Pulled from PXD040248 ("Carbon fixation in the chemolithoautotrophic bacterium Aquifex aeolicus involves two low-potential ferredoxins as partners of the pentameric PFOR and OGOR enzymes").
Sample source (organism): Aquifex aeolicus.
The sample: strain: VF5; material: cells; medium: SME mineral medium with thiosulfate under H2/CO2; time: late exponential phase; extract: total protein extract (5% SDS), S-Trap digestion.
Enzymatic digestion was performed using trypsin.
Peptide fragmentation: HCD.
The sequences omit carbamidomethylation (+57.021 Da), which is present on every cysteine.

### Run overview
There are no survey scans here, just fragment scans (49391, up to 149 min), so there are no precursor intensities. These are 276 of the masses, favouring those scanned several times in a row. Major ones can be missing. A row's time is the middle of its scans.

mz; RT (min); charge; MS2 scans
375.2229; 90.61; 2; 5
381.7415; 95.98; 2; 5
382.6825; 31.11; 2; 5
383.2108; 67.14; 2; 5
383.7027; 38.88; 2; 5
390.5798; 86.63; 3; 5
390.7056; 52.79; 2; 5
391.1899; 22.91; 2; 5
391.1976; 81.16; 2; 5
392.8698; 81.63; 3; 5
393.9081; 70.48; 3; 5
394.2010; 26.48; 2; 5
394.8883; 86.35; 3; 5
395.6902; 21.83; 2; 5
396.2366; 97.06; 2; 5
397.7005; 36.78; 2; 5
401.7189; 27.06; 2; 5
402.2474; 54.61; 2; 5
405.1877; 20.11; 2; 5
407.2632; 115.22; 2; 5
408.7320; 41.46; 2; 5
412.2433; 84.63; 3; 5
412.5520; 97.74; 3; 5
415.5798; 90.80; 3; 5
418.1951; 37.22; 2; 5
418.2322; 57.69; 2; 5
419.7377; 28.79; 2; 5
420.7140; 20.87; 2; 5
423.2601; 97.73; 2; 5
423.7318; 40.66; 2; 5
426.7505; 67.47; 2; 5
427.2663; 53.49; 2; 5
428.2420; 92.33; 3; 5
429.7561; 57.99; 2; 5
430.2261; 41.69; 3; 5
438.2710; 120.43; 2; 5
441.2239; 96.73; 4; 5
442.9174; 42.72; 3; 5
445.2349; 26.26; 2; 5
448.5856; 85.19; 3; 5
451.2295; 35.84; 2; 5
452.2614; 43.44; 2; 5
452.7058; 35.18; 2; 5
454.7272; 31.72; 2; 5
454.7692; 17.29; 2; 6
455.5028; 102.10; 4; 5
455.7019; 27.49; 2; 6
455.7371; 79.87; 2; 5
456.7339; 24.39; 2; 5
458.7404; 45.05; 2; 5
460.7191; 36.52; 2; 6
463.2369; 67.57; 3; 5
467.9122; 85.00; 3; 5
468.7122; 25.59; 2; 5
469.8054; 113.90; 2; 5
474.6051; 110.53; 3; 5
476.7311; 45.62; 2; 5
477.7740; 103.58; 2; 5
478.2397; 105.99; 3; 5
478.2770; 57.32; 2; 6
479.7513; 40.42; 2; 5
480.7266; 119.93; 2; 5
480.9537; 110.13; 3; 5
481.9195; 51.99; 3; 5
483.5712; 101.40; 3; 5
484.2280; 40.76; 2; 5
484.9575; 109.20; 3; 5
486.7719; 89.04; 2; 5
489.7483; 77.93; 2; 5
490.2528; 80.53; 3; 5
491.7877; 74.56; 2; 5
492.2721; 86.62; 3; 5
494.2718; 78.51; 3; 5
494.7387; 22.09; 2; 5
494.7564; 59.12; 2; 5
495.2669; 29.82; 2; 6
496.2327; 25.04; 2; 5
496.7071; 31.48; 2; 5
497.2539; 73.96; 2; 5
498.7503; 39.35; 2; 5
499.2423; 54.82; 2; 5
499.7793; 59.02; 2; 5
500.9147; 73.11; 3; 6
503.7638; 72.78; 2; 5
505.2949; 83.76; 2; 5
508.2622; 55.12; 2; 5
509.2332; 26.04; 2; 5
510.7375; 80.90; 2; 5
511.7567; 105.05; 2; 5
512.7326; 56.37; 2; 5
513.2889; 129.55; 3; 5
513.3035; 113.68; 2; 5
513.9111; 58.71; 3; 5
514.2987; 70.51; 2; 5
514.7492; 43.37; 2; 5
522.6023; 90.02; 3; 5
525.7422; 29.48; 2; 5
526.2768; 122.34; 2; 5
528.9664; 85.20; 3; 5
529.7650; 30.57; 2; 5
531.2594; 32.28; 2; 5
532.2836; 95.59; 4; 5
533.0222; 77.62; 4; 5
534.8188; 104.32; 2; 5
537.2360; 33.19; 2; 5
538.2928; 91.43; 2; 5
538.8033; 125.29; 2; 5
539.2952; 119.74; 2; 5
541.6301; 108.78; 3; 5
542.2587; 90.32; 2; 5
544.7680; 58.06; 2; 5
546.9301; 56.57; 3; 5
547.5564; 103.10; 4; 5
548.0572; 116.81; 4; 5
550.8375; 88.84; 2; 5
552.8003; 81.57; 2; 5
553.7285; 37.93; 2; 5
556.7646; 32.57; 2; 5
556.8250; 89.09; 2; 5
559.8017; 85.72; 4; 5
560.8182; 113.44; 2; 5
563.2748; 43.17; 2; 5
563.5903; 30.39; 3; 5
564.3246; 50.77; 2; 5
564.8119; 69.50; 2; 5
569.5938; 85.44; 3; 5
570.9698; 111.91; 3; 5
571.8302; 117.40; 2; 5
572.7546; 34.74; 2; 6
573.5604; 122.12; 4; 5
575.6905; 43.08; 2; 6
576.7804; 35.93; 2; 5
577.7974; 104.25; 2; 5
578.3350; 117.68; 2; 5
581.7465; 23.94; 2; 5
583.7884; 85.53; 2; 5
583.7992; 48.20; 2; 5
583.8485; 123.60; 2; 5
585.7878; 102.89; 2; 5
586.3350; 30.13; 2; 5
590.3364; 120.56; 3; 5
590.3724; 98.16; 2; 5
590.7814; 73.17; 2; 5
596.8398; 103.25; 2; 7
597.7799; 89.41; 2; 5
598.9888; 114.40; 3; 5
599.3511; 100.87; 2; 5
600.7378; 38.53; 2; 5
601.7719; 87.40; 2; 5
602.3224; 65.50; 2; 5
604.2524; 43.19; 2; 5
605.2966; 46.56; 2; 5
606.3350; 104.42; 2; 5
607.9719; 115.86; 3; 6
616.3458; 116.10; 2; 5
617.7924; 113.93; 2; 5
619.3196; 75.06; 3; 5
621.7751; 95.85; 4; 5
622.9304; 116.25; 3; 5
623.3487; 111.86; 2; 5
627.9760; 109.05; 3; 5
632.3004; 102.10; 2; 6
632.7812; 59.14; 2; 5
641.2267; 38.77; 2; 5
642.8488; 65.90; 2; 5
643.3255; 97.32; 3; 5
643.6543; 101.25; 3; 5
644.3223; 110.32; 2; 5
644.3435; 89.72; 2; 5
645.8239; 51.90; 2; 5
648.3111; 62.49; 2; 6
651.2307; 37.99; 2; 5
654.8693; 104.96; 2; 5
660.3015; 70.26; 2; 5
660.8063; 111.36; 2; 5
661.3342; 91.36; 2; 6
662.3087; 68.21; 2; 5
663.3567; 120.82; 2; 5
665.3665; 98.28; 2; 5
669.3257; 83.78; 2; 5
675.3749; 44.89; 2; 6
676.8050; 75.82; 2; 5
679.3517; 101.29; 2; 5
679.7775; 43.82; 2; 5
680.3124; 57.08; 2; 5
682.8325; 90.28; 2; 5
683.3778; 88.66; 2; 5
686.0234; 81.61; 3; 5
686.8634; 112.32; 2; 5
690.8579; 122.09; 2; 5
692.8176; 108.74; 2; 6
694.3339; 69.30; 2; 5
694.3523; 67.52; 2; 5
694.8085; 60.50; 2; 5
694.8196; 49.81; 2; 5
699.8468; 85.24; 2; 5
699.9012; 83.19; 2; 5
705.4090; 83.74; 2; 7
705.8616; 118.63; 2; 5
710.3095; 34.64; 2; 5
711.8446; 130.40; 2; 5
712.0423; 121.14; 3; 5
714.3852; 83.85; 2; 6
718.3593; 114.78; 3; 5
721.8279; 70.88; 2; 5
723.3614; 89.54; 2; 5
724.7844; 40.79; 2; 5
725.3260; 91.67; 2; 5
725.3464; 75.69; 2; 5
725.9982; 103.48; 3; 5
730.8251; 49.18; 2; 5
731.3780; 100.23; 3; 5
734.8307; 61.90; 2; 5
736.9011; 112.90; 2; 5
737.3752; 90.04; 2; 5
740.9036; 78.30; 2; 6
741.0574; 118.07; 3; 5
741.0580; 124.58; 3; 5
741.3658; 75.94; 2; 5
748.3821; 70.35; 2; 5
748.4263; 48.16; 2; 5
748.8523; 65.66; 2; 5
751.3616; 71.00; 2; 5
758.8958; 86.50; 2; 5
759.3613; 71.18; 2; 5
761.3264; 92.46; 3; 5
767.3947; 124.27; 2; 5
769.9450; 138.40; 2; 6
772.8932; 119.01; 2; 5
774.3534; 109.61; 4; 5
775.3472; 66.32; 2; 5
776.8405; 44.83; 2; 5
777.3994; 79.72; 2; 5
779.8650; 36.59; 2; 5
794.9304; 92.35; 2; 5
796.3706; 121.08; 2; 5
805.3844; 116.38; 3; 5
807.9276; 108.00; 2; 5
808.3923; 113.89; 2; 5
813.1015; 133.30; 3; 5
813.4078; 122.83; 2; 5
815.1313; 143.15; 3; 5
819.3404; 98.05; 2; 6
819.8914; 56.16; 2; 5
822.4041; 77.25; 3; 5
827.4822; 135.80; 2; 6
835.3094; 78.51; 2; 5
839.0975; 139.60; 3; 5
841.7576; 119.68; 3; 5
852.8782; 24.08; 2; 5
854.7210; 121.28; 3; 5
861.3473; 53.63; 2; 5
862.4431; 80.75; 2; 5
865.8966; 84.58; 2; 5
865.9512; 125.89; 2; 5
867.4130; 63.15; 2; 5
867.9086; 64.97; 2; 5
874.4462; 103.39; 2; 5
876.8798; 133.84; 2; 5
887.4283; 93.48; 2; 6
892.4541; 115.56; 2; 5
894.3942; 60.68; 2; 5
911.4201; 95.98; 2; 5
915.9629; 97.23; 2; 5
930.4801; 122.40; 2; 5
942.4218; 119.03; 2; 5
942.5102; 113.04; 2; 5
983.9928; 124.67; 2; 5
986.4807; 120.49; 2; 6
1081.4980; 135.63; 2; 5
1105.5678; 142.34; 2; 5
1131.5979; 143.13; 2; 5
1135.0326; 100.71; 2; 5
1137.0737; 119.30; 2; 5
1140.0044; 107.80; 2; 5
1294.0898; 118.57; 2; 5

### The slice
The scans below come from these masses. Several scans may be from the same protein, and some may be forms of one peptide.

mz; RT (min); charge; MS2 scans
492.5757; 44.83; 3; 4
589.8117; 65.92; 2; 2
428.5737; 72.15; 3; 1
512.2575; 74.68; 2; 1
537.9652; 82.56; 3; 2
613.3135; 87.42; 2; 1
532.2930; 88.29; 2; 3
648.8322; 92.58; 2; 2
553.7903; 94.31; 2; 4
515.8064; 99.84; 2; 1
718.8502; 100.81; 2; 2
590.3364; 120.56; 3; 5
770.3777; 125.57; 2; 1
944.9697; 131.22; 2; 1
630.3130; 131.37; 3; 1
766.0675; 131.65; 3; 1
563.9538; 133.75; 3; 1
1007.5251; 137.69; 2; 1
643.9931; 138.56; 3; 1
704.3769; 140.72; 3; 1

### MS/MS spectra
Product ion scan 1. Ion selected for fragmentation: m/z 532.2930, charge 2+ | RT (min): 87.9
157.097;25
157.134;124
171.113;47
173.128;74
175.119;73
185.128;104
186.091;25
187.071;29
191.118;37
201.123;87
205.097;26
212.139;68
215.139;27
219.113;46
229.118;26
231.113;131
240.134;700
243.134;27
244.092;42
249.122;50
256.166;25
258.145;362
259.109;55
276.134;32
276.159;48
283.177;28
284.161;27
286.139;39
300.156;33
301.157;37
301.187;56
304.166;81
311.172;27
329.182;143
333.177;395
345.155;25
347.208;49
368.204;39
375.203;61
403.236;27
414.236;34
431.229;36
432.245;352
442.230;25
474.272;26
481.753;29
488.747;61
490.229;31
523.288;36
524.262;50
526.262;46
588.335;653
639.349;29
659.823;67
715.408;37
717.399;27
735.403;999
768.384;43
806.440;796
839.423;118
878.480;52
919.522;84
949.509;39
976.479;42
Proposed sequence: GSLAFGVVGEK - 0.99
Source protein: ATPase dynein-related AAA domain-containing protein (aq_2011, O67811)
Matched peaks:
| m/z | ion |
|---|---|
| 157.097 | internal GV |
| 157.134 | internal LA-CO |
| 173.128 | internal SL-CO |
| 185.128 | internal LA |
| 187.071 | internal GE |
| 191.118 | internal AF-CO |
| 201.123 | internal SL |
| 205.097 | internal FG |
| 219.113 | internal AF |
| 240.134 | b3-H2O |
| 256.166 | internal GVV |
| 258.145 | b3 |
| 276.134 | internal AFG |
| 276.159 | y2 |
| 286.139 | internal VGE |
| 301.187 | a4 |
| 304.166 | internal FGV |
| 311.172 | b4-H2O |
| 329.182 | b4 |
| 333.177 | y3 |
| 368.204 | y7^2 |
| 375.203 | internal AFGV |
| 403.236 | internal FGVV |
| 414.236 | y4-H2O |
| 432.245 | y4 |
| 523.288 | p-H2O^2 |
| 588.335 | y6 |
| 717.399 | y7-H2O |
| 735.403 | y7 |
| 806.440 | y8 |
| 919.522 | y9 |

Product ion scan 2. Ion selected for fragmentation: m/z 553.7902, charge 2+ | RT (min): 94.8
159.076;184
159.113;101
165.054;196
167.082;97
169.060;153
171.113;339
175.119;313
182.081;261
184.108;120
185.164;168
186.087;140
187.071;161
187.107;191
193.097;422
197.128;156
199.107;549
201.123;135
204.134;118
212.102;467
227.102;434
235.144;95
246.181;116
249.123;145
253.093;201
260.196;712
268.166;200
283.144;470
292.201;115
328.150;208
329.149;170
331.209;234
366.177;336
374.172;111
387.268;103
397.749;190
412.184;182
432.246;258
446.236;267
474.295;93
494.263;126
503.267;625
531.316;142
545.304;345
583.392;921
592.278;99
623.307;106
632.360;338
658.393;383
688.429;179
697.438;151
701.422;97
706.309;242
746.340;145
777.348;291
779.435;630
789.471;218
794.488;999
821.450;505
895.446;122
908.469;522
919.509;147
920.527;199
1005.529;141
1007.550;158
Proposed sequence: TPEFTVGDLK - 0.99
Source protein: ATPase dynein-related AAA domain-containing protein (aq_2011, O67811)
Matched peaks:
| m/z | ion |
|---|---|
| 171.113 | a2 |
| 199.107 | b2 |
| 260.196 | y2 |
| 328.150 | b3 |
| 374.172 | internal PEF |
| 432.246 | y4 |
| 494.263 | y9-H2O^2 |
| 503.267 | y9^2 |
| 531.316 | y5 |
| 632.360 | y6 |
| 779.435 | y7 |
| 908.469 | y8 |
| 1005.529 | y9 |

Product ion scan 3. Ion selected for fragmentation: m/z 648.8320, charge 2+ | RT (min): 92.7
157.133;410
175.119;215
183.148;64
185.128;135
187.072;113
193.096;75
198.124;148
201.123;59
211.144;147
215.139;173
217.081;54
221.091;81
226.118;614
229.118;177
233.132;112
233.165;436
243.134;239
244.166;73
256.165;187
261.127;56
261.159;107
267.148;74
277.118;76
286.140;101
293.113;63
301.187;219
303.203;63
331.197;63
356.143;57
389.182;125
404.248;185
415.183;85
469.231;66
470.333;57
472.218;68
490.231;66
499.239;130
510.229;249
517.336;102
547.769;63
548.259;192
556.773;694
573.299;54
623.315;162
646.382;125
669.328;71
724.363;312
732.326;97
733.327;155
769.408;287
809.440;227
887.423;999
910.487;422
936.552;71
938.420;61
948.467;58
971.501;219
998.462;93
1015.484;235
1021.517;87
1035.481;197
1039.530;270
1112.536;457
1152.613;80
Proposed sequence: AIPQYTLGYDR - 0.99
Source protein: Coproporphyrinogen III oxidase (hemG, O67814)
Matched peaks:
| m/z | ion |
|---|---|
| 157.133 | a2 |
| 175.119 | y1 |
| 185.128 | b2 |
| 389.182 | internal PQY |
| 490.231 | internal PQYT |
| 499.239 | y8-H2O^2 |
| 510.229 | y4 |
| 547.769 | y9-H2O^2 |
| 548.259 | y9-NH3^2 |
| 556.773 | y9^2 |
| 573.299 | b5 |
| 623.315 | y5 |
| 724.363 | y6 |
| 887.423 | y7 |
| 998.462 | y8-NH3 |
| 1015.484 | y8 |
| 1112.536 | y9 |

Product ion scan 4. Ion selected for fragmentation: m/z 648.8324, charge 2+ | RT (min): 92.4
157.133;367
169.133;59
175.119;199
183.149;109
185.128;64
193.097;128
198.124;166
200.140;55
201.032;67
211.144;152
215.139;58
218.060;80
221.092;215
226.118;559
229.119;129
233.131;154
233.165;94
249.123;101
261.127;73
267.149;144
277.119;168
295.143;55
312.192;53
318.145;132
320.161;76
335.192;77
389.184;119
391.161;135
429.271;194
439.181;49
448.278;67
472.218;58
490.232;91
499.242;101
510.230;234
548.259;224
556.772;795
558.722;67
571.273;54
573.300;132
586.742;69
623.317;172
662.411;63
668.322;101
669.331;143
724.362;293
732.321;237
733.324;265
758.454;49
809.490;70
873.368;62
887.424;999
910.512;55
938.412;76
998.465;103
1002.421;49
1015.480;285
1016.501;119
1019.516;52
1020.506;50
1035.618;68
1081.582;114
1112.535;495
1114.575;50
The same precursor as scan 3 and at about the same time. Shared peaks include scan 3's y1, y4, y5, y6, y7, y8, y9 and y9^2.
Proposed sequence: AIPQYTLGYDR - 0.99
Source protein: Coproporphyrinogen III oxidase (hemG, O67814)
Matched peaks:
| m/z | ion |
|---|---|
| 157.133 | a2 |
| 175.119 | y1 |
| 183.149 | internal IP-CO |
| 185.128 | b2 |
| 193.097 | internal GY-CO |
| 198.124 | internal PQ-CO |
| 211.144 | internal IP |
| 215.139 | internal TL |
| 221.092 | internal GY |
| 226.118 | internal PQ |
| 389.184 | internal PQY |
| 490.232 | internal PQYT |
| 499.242 | y8-H2O^2 |
| 510.230 | y4 |
| 548.259 | y9-NH3^2 |
| 556.772 | y9^2 |
| 573.300 | b5 |
| 623.317 | y5 |
| 724.362 | y6 |
| 887.424 | y7 |
| 998.465 | y8-NH3 |
| 1015.480 | y8 |
| 1112.535 | y9 |

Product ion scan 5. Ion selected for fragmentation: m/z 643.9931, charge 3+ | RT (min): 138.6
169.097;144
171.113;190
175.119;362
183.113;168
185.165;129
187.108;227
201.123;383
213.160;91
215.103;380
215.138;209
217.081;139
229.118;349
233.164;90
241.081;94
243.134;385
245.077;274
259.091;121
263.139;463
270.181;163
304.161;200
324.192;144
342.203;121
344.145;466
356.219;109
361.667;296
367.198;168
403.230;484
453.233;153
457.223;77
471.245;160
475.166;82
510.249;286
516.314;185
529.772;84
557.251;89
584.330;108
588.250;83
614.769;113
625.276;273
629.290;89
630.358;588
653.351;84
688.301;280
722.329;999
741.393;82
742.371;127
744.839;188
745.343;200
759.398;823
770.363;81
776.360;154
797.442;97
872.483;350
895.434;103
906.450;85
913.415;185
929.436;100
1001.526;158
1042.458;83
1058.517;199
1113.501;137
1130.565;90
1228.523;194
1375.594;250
Proposed sequence: EVIELSEEEIENIVER - 0.99
Source protein: Coproporphyrinogen III oxidase (hemG, O67814)
Matched peaks:
| m/z | ion |
|---|---|
| 175.119 | y1 |
| 201.123 | a2 |
| 229.118 | b2 |
| 304.161 | y2 |
| 324.192 | b3-H2O |
| 342.203 | b3 |
| 356.219 | internal IEL |
| 403.230 | y3 |
| 453.233 | b4-H2O |
| 471.245 | b4 |
| 475.166 | internal SEEE |
| 516.314 | y4 |
| 584.330 | b5 |
| 630.358 | y5 |
| 653.351 | b6-H2O |
| 741.393 | y6-H2O |
| 742.371 | y6-NH3 |
| 759.398 | y6 |
| 872.483 | y7 |
| 1001.526 | y8 |
| 1130.565 | y9 |

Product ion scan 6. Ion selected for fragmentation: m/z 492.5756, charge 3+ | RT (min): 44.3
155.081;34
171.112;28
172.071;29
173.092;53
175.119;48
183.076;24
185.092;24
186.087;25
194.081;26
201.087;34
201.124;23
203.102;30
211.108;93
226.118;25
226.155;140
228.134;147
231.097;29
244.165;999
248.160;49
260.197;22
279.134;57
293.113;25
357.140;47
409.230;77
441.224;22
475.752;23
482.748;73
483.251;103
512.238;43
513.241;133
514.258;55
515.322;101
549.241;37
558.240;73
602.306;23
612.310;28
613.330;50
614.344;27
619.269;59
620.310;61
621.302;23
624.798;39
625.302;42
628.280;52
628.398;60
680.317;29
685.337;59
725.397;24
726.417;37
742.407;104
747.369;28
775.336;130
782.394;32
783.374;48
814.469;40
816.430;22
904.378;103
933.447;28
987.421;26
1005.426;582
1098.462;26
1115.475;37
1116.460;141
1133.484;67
Proposed sequence: none found

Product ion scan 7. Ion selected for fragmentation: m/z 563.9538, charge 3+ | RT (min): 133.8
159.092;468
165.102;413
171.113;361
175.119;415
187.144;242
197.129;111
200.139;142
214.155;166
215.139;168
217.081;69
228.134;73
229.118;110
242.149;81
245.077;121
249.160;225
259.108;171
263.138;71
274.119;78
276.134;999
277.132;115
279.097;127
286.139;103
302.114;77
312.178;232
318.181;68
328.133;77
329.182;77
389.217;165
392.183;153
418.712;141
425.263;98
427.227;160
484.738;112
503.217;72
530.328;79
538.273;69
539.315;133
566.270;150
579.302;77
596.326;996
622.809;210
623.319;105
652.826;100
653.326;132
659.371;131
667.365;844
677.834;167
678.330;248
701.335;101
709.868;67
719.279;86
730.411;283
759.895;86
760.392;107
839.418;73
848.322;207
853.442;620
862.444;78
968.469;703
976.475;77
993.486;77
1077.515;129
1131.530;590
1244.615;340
Proposed sequence: GIFQLYDWAGNLHR - 0.99
Source protein: ATPase dynein-related AAA domain-containing protein (aq_2011, O67811)
Matched peaks:
| m/z | ion |
|---|---|
| 159.092 | imm. W |
| 171.113 | b2 |
| 175.119 | y1 |
| 200.139 | internal NL-CO |
| 214.155 | internal QL-CO |
| 228.134 | internal NL |
| 242.149 | internal QL |
| 274.119 | internal DW-CO |
| 276.134 | internal FQ |
| 279.097 | internal YD |
| 302.114 | internal DW |
| 312.178 | y2 |
| 318.181 | b3 |
| 389.217 | internal IFQ |
| 392.183 | internal LYD |
| 418.712 | y7-NH3^2 |
| 425.263 | y3 |
| 427.227 | y7^2 |
| 484.738 | y8^2 |
| 566.270 | y9^2 |
| 579.302 | y5-NH3 |
| 596.326 | y5 |
| 622.809 | y10^2 |
| 667.365 | y6 |
| 677.834 | y11-H2O^2 |
| 678.330 | y11-NH3^2 |
| 853.442 | y7 |
| 968.469 | y8 |
| 1131.530 | y9 |
| 1244.615 | y10 |

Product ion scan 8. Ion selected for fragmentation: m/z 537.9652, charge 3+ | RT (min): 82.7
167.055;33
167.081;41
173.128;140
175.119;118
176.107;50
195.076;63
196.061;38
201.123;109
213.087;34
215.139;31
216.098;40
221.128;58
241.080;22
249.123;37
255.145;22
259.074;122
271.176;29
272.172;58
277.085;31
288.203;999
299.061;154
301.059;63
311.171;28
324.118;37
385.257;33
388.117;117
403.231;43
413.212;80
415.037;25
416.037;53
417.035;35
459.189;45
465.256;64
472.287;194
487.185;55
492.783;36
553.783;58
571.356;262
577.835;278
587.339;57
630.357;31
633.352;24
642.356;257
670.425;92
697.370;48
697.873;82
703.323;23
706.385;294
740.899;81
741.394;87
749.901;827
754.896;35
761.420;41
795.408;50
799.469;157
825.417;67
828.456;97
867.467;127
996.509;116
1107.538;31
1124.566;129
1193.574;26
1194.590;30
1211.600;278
Proposed sequence: ISQEGLRPTGGLDIR - 0.99
Source protein: ATPase dynein-related AAA domain-containing protein (aq_2011, O67811)
Matched peaks:
| m/z | ion |
|---|---|
| 173.128 | a2 |
| 175.119 | y1 |
| 201.123 | b2 |
| 216.098 | internal SQ |
| 271.176 | y2-NH3 |
| 288.203 | y2 |
| 311.171 | b3-H2O |
| 403.231 | y3 |
| 492.783 | y9^2 |
| 577.835 | y11^2 |
| 630.357 | y6 |
| 633.352 | y12-H2O^2 |
| 642.356 | y12^2 |
| 697.873 | y13-NH3^2 |
| 706.385 | y13^2 |
| 740.899 | y14-H2O^2 |
| 741.394 | y14-NH3^2 |
| 749.901 | y14^2 |
| 828.456 | y8 |

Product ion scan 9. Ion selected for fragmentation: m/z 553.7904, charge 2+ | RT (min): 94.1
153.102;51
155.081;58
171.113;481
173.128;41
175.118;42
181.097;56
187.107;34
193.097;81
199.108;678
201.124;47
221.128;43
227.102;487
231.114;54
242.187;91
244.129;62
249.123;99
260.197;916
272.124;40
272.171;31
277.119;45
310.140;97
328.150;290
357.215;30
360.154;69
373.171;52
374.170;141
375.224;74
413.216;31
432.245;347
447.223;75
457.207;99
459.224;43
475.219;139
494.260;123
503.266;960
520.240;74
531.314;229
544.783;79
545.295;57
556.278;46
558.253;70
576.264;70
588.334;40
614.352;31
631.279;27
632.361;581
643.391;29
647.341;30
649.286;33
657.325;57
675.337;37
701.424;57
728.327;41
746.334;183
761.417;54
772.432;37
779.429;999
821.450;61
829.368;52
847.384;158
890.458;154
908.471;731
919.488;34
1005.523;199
Same precursor as scan 2. The peaks in common include that scan's y2, y4, y5, y6, y7, y8, y9 and y9^2.
Proposed sequence: TPEFTVGDLK - 0.99
Source protein: ATPase dynein-related AAA domain-containing protein (aq_2011, O67811)
Matched peaks:
| m/z | ion |
|---|---|
| 171.113 | a2 |
| 173.128 | internal TV-CO |
| 181.097 | b2-H2O |
| 199.108 | b2 |
| 201.124 | internal TV |
| 221.128 | internal FT-CO |
| 227.102 | internal PE |
| 231.114 | internal FT-H2O |
| 242.187 | y2-H2O |
| 249.123 | internal FT |
| 260.197 | y2 |
| 272.124 | internal VGD |
| 277.119 | internal EF |
| 310.140 | b3-H2O |
| 328.150 | b3 |
| 357.215 | y3-H2O |
| 373.171 | internal TVGD |
| 374.170 | internal PEF |
| 375.224 | y3 |
| 432.245 | y4 |
| 447.223 | a4 |
| 457.207 | b4-H2O |
| 475.219 | b4 |
| 494.260 | y9-H2O^2 |
| 503.266 | y9^2 |
| 531.314 | y5 |
| 544.783 | p-H2O^2 |
| 558.253 | b5-H2O |
| 576.264 | b5 |
| 614.352 | y6-H2O |
| 632.361 | y6 |
| 647.341 | a6 |
| 657.325 | b6-H2O |
| 675.337 | b6 |
| 761.417 | y7-H2O |
| 779.429 | y7 |
| 829.368 | b8-H2O |
| 847.384 | b8 |
| 890.458 | y8-H2O |
| 908.471 | y8 |
| 1005.523 | y9 |

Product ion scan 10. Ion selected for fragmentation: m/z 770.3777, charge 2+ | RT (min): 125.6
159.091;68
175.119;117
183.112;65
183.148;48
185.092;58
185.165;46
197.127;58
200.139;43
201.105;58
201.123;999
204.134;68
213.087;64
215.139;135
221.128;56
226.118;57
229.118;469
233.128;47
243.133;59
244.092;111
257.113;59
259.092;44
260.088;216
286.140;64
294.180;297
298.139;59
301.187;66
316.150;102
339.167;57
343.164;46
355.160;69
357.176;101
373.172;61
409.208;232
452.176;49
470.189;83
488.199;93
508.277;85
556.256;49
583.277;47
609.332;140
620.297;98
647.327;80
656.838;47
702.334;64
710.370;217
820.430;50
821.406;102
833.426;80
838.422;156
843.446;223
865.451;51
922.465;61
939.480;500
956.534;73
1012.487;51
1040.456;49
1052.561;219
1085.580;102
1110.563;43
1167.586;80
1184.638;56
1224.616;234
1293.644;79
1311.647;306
Proposed sequence: DLSGDLTQTTVDFK - 0.99
Source protein: ATPase dynein-related AAA domain-containing protein (aq_2011, O67811)
Matched peaks:
| m/z | ion |
|---|---|
| 197.127 | internal LT-H2O |
| 201.123 | a2 |
| 215.139 | internal LT |
| 229.118 | b2 |
| 260.088 | internal SGD |
| 286.140 | internal GDL |
| 294.180 | y2 |
| 298.139 | b3-H2O |
| 316.150 | b3 |
| 355.160 | b4-H2O |
| 373.172 | b4 |
| 409.208 | y3 |
| 470.189 | b5-H2O |
| 488.199 | b5 |
| 508.277 | y4 |
| 583.277 | b6-H2O |
| 609.332 | y5 |
| 647.327 | y12-H2O^2 |
| 702.334 | b7 |
| 710.370 | y6 |
| 820.430 | y7-H2O |
| 821.406 | y7-NH3 |
| 838.422 | y7 |
| 939.480 | y8 |
| 1052.561 | y9 |
| 1167.586 | y10 |
| 1224.616 | y11 |
| 1293.644 | y12-H2O |
| 1311.647 | y12 |

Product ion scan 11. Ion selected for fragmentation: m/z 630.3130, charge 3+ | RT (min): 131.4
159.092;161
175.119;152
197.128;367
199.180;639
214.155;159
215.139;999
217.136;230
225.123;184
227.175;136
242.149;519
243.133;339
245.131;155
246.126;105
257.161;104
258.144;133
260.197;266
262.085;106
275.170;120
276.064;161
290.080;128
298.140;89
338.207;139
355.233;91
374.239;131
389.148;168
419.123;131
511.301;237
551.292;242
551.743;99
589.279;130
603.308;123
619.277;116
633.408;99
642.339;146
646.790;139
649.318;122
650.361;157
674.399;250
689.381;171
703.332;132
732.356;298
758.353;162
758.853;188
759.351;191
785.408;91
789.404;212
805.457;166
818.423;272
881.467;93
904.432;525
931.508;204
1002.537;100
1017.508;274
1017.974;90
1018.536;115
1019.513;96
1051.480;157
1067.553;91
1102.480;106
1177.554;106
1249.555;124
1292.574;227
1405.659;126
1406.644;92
Proposed sequence: EILQIDCIDFMHVQK - 0.99
Source protein: Coproporphyrinogen III oxidase (hemG, O67814)
Matched peaks:
| m/z | ion |
|---|---|
| 215.139 | a2 |
| 225.123 | b2-H2O |
| 243.133 | b2 |
| 257.161 | y2-H2O |
| 258.144 | y2-NH3 |
| 275.170 | y2 |
| 338.207 | b3-H2O |
| 355.233 | internal ILQ |
| 374.239 | y3 |
| 389.148 | internal IDC |
| 511.301 | y4 |
| 589.279 | y9^2 |
| 642.339 | y5 |
| 646.790 | y10^2 |
| 703.332 | y11^2 |
| 758.353 | b12^2 |
| 758.853 | y12-NH3^2 |
| 759.351 | y12-NH3^2 isotope |
| 789.404 | y6 |
| 904.432 | y7 |
| 1017.508 | y8 |
| 1177.554 | y9 |
| 1292.574 | y10 |
| 1405.659 | y11 |

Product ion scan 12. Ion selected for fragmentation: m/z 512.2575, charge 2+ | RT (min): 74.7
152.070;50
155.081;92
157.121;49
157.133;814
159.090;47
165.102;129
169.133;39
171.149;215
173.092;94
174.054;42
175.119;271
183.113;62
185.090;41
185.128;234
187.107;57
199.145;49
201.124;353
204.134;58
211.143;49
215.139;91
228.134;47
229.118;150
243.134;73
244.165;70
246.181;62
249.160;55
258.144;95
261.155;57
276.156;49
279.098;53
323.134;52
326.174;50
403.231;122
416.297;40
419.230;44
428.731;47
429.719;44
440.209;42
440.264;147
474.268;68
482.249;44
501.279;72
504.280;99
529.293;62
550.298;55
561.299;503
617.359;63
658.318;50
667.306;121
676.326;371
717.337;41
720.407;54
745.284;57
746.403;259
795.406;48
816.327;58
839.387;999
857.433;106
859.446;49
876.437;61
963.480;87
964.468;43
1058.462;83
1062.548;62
Proposed sequence: AIYDSALDR - 0.99
Source protein: ATPase dynein-related AAA domain-containing protein (aq_2011, O67811)
Matched peaks:
| m/z | ion |
|---|---|
| 157.133 | a2 |
| 175.119 | y1 |
| 185.128 | b2 |
| 201.124 | internal LD-CO |
| 229.118 | internal LD |
| 279.098 | internal YD |
| 403.231 | y3 |
| 474.268 | y4 |
| 561.299 | y5 |
| 658.318 | y6-H2O |
| 676.326 | y6 |
| 839.387 | y7 |

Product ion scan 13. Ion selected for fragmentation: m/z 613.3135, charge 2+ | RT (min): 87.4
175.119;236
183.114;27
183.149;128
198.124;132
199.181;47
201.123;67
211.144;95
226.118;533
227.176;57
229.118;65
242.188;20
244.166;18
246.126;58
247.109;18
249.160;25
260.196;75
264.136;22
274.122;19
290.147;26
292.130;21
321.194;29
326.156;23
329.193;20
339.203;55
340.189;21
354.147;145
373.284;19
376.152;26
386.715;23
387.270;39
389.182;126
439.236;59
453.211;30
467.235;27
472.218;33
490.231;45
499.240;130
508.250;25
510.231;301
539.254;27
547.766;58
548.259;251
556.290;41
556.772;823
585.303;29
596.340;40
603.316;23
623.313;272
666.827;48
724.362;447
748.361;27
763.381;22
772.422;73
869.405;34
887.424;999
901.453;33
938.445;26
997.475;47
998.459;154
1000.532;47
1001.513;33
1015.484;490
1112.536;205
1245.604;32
Compared with scan 3, the neutral mass is about 71.04 Da lighter. The peaks in common include that scan's y1, y4, y5, y6, y7, y8, y9 and y9^2.
Proposed sequence: IPQYTLGYDR - 0.99
Source protein: Coproporphyrinogen III oxidase (hemG, O67814)
Matched peaks:
| m/z | ion |
|---|---|
| 175.119 | y1 |
| 183.149 | a2 |
| 198.124 | internal PQ-CO |
| 211.144 | b2 |
| 226.118 | internal PQ |
| 264.136 | internal QY-CO |
| 290.147 | y2 |
| 292.130 | internal QY |
| 321.194 | b3-H2O |
| 339.203 | b3 |
| 389.182 | internal PQY |
| 453.211 | y3 |
| 490.231 | internal PQYT |
| 499.240 | y8-H2O^2 |
| 508.250 | y8^2 |
| 510.231 | y4 |
| 547.766 | y9-H2O^2 |
| 548.259 | y9-NH3^2 |
| 556.772 | y9^2 |
| 585.303 | b5-H2O |
| 603.316 | b5 |
| 623.313 | y5 |
| 724.362 | y6 |
| 887.424 | y7 |
| 997.475 | y8-H2O |
| 998.459 | y8-NH3 |
| 1015.484 | y8 |
| 1112.536 | y9 |

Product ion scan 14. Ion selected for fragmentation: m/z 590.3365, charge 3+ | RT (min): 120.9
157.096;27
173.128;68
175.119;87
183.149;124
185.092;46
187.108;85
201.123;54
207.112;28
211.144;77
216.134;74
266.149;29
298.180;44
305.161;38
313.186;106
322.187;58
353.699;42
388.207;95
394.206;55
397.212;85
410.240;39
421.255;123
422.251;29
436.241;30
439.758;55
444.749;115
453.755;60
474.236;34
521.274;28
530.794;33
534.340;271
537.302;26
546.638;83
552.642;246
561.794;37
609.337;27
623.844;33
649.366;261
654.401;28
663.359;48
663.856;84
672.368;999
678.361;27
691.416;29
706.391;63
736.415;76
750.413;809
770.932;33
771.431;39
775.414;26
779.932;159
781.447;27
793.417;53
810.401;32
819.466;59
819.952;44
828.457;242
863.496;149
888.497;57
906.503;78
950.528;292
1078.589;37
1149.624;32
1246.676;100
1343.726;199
Proposed sequence: LPSKPPAQSITDIVFR - 0.99
Source protein: ATPase dynein-related AAA domain-containing protein (aq_2011, O67811)
Matched peaks:
| m/z | ion |
|---|---|
| 157.096 | internal PS-CO |
| 173.128 | internal SI-CO |
| 175.119 | y1 |
| 183.149 | a2 |
| 185.092 | internal PS |
| 201.123 | internal SI |
| 211.144 | b2 |
| 216.134 | internal SK |
| 266.149 | internal PPA |
| 305.161 | y2-NH3 |
| 313.186 | internal PSK |
| 322.187 | y2 |
| 394.206 | internal PPAQ |
| 410.240 | b8^2 |
| 421.255 | y3 |
| 444.749 | b9-H2O^2 |
| 453.755 | b9^2 |
| 530.794 | y9-H2O^2 |
| 534.340 | y4 |
| 552.642 | y15^3 |
| 623.844 | y11^2 |
| 649.366 | y5 |
| 663.359 | y12-H2O^2 |
| 663.856 | y12-NH3^2 |
| 672.368 | y12^2 |
| 691.416 | b7 |
| 736.415 | y13^2 |
| 750.413 | y6 |
| 770.932 | y14-H2O^2 |
| 771.431 | y14-H2O^2 isotope |
| 779.932 | y14^2 |
| 819.466 | b8 |
| 819.952 | y15-NH3^2 |
| 828.457 | y15^2 |
| 863.496 | y7 |
| 888.497 | b9-H2O |
| 906.503 | b9 |
| 950.528 | y8 |
| 1078.589 | y9 |
| 1149.624 | y10 |
| 1246.676 | y11 |
| 1343.726 | y12 |

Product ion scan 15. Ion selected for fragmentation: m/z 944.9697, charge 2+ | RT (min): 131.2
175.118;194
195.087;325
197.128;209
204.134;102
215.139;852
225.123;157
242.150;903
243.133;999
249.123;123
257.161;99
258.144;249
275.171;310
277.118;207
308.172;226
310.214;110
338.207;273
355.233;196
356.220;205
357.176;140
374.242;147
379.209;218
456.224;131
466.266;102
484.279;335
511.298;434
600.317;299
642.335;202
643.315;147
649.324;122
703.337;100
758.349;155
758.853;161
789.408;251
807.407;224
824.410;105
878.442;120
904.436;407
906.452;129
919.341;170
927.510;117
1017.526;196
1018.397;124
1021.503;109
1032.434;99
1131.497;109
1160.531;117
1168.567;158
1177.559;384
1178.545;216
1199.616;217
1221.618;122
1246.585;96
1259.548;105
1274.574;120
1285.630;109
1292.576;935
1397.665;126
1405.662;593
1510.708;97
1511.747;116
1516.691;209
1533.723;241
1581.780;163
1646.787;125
The same neutral mass as scan 11, at another charge and at about the same time. Shared peaks include that scan's y5, y6, y7, y8, y9, y10, y11 and y11^2.
Proposed sequence: EILQIDCIDFMHVQK - 0.99
Source protein: Coproporphyrinogen III oxidase (hemG, O67814)
Matched peaks:
| m/z | ion |
|---|---|
| 215.139 | a2 |
| 225.123 | b2-H2O |
| 242.150 | internal LQ |
| 243.133 | b2 |
| 257.161 | y2-H2O |
| 258.144 | y2-NH3 |
| 275.171 | y2 |
| 338.207 | b3-H2O |
| 355.233 | internal ILQ |
| 356.220 | b3 |
| 357.176 | internal QID |
| 374.242 | y3 |
| 466.266 | b4-H2O |
| 484.279 | b4 |
| 511.298 | y4 |
| 642.335 | y5 |
| 703.337 | y11^2 |
| 758.349 | b12^2 |
| 758.853 | y12-NH3^2 |
| 789.408 | y6 |
| 904.436 | y7 |
| 1017.526 | y8 |
| 1160.531 | y9-NH3 |
| 1177.559 | y9 |
| 1274.574 | y10-H2O |
| 1292.576 | y10 |
| 1405.662 | y11 |
| 1516.691 | y12-NH3 |
| 1533.723 | y12 |
| 1646.787 | y13 |

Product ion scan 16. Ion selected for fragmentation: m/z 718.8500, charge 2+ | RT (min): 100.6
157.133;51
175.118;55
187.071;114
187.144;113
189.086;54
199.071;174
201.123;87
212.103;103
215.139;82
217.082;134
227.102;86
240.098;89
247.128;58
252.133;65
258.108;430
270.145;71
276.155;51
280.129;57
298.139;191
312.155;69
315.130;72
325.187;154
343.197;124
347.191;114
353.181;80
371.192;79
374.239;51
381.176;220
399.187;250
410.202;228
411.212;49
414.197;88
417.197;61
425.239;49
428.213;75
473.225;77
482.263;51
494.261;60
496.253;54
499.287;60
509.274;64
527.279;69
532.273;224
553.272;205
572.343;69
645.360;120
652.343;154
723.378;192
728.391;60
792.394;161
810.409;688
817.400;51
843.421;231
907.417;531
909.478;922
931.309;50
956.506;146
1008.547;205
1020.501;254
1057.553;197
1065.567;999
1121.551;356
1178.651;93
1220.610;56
Proposed sequence: no confident match

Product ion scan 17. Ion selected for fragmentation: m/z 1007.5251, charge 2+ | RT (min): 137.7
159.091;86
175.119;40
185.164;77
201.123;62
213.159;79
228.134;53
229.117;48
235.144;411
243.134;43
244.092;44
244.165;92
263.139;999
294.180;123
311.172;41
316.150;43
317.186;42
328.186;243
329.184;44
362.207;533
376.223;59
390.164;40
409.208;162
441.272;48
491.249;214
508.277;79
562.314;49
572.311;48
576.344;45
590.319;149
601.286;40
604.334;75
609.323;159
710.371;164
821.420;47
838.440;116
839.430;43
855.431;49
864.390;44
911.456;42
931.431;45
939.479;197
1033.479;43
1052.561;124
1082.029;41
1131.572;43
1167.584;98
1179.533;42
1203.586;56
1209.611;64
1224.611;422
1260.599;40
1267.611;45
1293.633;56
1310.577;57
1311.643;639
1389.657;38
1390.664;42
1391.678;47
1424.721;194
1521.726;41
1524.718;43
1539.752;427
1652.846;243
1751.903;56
Against scan 10, this peptide measures about 474.29 Da heavier. Shared peaks include that scan's y4, y5, y6, y8, y9, y10, y11 and y12.
Proposed sequence: VYVIDLSGDLTQTTVDFK - 0.99
Source protein: ATPase dynein-related AAA domain-containing protein (aq_2011, O67811)
Matched peaks:
| m/z | ion |
|---|---|
| 185.164 | internal VI-CO |
| 201.123 | internal LS |
| 213.159 | internal VI |
| 229.117 | internal ID |
| 235.144 | a2 |
| 263.139 | b2 |
| 294.180 | y2 |
| 316.150 | internal DLS |
| 328.186 | internal VID |
| 362.207 | b3 |
| 376.223 | internal YVI |
| 409.208 | y3 |
| 441.272 | internal VIDL |
| 491.249 | y4-NH3 |
| 508.277 | y4 |
| 572.311 | b5-H2O |
| 590.319 | b5 |
| 609.323 | y5 |
| 710.371 | y6 |
| 939.479 | y8 |
| 1052.561 | y9 |
| 1167.584 | y10 |
| 1224.611 | y11 |
| 1293.633 | y12-H2O |
| 1311.643 | y12 |
| 1424.721 | y13 |
| 1539.752 | y14 |
| 1652.846 | y15 |
| 1751.903 | y16 |

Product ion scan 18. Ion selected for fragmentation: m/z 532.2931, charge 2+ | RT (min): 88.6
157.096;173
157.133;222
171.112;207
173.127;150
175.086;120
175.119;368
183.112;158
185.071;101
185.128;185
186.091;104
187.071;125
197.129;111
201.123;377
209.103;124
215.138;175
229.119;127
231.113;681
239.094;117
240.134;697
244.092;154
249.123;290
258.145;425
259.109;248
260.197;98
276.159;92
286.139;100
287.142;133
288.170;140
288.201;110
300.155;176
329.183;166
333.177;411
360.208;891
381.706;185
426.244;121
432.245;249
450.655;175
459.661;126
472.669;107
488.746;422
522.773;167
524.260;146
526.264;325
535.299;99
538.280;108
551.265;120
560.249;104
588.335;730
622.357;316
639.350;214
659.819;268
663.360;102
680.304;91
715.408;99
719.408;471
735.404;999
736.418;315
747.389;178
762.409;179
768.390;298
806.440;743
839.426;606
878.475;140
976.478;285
Same precursor as scan 1. The peaks in common include that scan's b3, b4, y2, y3, y4, y6, y7 and y8.
Proposed sequence: GSLAFGVVGEK - 0.99
Source protein: ATPase dynein-related AAA domain-containing protein (aq_2011, O67811)
Matched peaks:
| m/z | ion |
|---|---|
| 240.134 | b3-H2O |
| 258.145 | b3 |
| 276.159 | y2 |
| 286.139 | internal VGE |
| 329.183 | b4 |
| 333.177 | y3 |
| 432.245 | y4 |
| 588.335 | y6 |
| 735.404 | y7 |
| 806.440 | y8 |
Likely co-fragmented peptide: EFGGEVHAEISYTR/3 at m/z 532.26, with y1 175.119, y4 526.264, y5 639.350, y6 768.390, y7 839.426

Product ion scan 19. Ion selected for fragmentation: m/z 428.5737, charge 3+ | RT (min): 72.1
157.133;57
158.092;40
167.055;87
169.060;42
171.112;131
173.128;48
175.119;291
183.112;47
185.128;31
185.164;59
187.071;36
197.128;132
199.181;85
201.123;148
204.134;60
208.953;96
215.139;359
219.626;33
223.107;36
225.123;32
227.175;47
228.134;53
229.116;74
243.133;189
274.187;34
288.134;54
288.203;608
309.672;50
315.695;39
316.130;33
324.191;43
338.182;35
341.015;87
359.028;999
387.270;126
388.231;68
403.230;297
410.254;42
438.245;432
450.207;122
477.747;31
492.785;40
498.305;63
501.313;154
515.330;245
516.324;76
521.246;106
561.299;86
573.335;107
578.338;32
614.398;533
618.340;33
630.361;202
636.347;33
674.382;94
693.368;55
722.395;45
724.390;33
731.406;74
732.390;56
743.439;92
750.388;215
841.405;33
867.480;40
Against scan 8, this peptide measures about 328.17 Da lighter. The peaks in common include that scan's y1, y2, y3, y6 and y9^2.
Proposed sequence: EGLRPTGGLDIR - 0.99
Source protein: ATPase dynein-related AAA domain-containing protein (aq_2011, O67811)
Matched peaks:
| m/z | ion |
|---|---|
| 158.092 | y1-NH3 |
| 169.060 | b2-H2O |
| 175.119 | y1 |
| 187.071 | b2 |
| 219.626 | b4-H2O^2 |
| 228.134 | internal GGL |
| 288.203 | y2 |
| 403.230 | y3 |
| 438.245 | b4-H2O |
| 492.785 | y9^2 |
| 498.305 | y4-H2O |
| 573.335 | y5 |
| 630.361 | y6 |
| 636.347 | b6-H2O |
| 693.368 | b7-H2O |
| 731.406 | y7 |
| 750.388 | b8-H2O |

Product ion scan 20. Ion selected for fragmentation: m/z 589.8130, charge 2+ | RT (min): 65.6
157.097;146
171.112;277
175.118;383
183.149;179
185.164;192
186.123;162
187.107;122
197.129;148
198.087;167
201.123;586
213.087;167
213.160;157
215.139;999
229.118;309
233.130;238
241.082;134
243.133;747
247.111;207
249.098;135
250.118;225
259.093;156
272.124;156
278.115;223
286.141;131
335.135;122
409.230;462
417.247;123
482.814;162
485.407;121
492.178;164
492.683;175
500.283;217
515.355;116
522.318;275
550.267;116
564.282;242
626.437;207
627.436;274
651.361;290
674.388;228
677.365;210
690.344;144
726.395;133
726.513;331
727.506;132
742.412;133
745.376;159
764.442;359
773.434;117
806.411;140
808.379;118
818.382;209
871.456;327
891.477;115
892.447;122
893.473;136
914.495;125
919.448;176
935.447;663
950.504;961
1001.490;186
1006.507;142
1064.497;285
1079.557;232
Proposed sequence: VEGELELPHR - 0.99
Source protein: ATPase dynein-related AAA domain-containing protein (aq_2011, O67811)
Matched peaks:
| m/z | ion |
|---|---|
| 175.118 | y1 |
| 201.123 | a2 |
| 229.118 | b2 |
| 286.141 | b3 |
| 409.230 | y3 |
| 522.318 | y4 |
| 651.361 | y5 |
| 764.442 | y6 |
| 893.473 | y7 |
| 950.504 | y8 |
| 1079.557 | y9 |

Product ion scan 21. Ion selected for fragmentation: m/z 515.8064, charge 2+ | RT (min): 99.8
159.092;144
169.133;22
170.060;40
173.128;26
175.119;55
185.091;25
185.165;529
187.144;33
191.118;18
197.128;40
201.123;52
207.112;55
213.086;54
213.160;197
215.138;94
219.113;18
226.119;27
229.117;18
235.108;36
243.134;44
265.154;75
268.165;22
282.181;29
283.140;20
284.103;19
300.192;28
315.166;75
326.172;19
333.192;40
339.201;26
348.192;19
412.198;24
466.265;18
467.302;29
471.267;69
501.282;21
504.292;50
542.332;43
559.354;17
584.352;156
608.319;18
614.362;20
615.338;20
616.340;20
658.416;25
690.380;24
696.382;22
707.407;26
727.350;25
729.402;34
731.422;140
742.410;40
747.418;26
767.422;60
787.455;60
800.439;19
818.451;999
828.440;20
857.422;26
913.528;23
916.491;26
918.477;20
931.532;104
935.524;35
Proposed sequence: VLSFLRPQA - 0.99
Source protein: Coproporphyrinogen III oxidase (hemG, O67814)
Matched peaks:
| m/z | ion |
|---|---|
| 173.128 | internal LS-CO |
| 185.165 | a2 |
| 201.123 | internal LS |
| 207.112 | internal SF-CO |
| 213.160 | b2 |
| 226.119 | internal PQ |
| 235.108 | internal SF |
| 282.181 | b3-H2O |
| 300.192 | b3 |
| 315.166 | y3 |
| 348.192 | internal LSF |
| 471.267 | y4 |
| 504.292 | internal SFLR |
| 542.332 | b5-H2O |
| 584.352 | y5 |
| 731.422 | y6 |
| 800.439 | y7-H2O |
| 818.451 | y7 |
| 913.528 | y8-H2O |
| 931.532 | y8 |

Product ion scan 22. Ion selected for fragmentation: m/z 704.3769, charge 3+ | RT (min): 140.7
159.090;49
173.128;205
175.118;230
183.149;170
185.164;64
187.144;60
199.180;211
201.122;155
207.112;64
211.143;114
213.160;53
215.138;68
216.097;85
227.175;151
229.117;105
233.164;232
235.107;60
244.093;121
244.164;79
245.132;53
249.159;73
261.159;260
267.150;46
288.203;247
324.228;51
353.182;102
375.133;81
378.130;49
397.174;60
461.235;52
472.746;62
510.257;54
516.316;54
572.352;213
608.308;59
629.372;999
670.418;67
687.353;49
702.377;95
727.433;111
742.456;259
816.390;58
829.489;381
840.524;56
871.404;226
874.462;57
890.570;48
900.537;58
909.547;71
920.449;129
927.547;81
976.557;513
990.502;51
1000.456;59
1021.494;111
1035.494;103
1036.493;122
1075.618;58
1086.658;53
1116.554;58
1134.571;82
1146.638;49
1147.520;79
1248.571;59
Proposed sequence: LFLSGTQGCAVFSIGGNLLR picked at isotope +1 - 0.90
Source protein: ATPase dynein-related AAA domain-containing protein (aq_2011, O67811)
Matched peaks:
| m/z | ion |
|---|---|
| 173.128 | internal LS-CO |
| 175.118 | y1 |
| 199.180 | internal LL-CO |
| 201.122 | internal LS |
| 207.112 | internal FS-CO |
| 227.175 | internal LL |
| 233.164 | a2 |
| 235.107 | internal FS |
| 261.159 | b2 |
| 288.203 | y2 |
| 572.352 | y5 |
| 629.372 | y6 |
| 742.456 | y7 |
| 829.489 | y8 |
| 976.557 | y9 |
| 990.502 | y19-NH3^2 |
| 1035.494 | b10 |
| 1036.493 | b10 isotope |
| 1075.618 | y10 |
| 1116.554 | b11-H2O |

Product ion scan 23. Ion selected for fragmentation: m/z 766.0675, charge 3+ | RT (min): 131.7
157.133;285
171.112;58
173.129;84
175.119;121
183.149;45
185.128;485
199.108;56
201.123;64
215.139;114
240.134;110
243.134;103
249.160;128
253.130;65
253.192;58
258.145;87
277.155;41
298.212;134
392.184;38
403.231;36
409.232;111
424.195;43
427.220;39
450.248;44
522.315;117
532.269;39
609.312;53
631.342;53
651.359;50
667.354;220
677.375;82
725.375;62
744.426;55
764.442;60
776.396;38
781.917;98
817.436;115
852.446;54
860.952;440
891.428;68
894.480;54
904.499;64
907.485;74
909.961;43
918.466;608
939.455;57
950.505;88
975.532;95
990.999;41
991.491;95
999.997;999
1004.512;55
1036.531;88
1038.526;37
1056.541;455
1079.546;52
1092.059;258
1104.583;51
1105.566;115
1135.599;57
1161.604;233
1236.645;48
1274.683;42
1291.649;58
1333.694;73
Relative to scan 20, the neutral mass is about 1117.57 Da heavier. Recurring here: that scan's y1, y3, y4, y5, y6, y8 and y9.
Proposed sequence: IAIYDSALDRVEGELELPHR - 0.99
Source protein: ATPase dynein-related AAA domain-containing protein (aq_2011, O67811)
Matched peaks:
| m/z | ion |
|---|---|
| 157.133 | a2 |
| 175.119 | y1 |
| 185.128 | b2 |
| 215.139 | internal EL-CO |
| 243.134 | internal EL |
| 249.160 | internal IY-CO |
| 277.155 | internal IY |
| 298.212 | b3 |
| 392.184 | internal IYD |
| 409.232 | y3 |
| 522.315 | y4 |
| 651.359 | y5 |
| 725.375 | y12^2 |
| 764.442 | y6 |
| 781.917 | y13^2 |
| 817.436 | y14^2 |
| 852.446 | y15-NH3^2 |
| 860.952 | y15^2 |
| 909.961 | y16-NH3^2 |
| 918.466 | y16^2 |
| 950.505 | y8 |
| 990.999 | y17-H2O^2 |
| 991.491 | y17-NH3^2 |
| 999.997 | y17^2 |
| 1056.541 | y18^2 |
| 1079.546 | y9 |
| 1092.059 | y19^2 |

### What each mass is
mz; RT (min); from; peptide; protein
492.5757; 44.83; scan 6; no label; -
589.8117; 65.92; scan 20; VEGELELPHR; ATPase dynein-related AAA domain-containing protein (O67811)
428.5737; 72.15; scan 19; EGLRPTGGLDIR; ATPase dynein-related AAA domain-containing protein (O67811)
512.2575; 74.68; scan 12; AIYDSALDR; ATPase dynein-related AAA domain-containing protein (O67811)
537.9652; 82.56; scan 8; ISQEGLRPTGGLDIR; ATPase dynein-related AAA domain-containing protein (O67811)
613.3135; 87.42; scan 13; IPQYTLGYDR; hemG
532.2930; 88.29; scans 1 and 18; GSLAFGVVGEK; ATPase dynein-related AAA domain-containing protein (O67811)
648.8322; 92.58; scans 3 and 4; AIPQYTLGYDR; hemG
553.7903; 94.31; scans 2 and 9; TPEFTVGDLK; ATPase dynein-related AAA domain-containing protein (O67811)
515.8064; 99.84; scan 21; VLSFLRPQA; hemG
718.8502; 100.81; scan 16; no label; -
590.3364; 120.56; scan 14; LPSKPPAQSITDIVFR; ATPase dynein-related AAA domain-containing protein (O67811)
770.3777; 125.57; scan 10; DLSGDLTQTTVDFK; ATPase dynein-related AAA domain-containing protein (O67811)
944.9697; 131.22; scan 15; EILQIDCIDFMHVQK; hemG
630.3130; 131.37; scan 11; EILQIDCIDFMHVQK; hemG
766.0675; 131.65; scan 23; IAIYDSALDRVEGELELPHR; ATPase dynein-related AAA domain-containing protein (O67811)
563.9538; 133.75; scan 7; GIFQLYDWAGNLHR; ATPase dynein-related AAA domain-containing protein (O67811)
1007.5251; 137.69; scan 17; VYVIDLSGDLTQTTVDFK; ATPase dynein-related AAA domain-containing protein (O67811)
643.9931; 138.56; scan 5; EVIELSEEEIENIVER; hemG
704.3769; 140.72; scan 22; LFLSGTQGCAVFSIGGNLLR picked at isotope +1; ATPase dynein-related AAA domain-containing protein (O67811)

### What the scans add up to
- Scans 1, 2, 7, 8, 9, 10, 12, 14, 17, 18, 19, 20, 22 and 23: 12 peptides of ATPase dynein-related AAA domain-containing protein (aq_2011, O67811). These scans cover residues 18-27, 65-94, 125-139, 141-169, 193-212 and 239-258 of its 938 residues.
- Scans 3, 4, 5, 11, 13, 15 and 21: 5 peptides of Coproporphyrinogen III oxidase (hemG, O67814). These scans cover residues 340-355, 359-373, 377-387 and 428-436 of its 436 residues.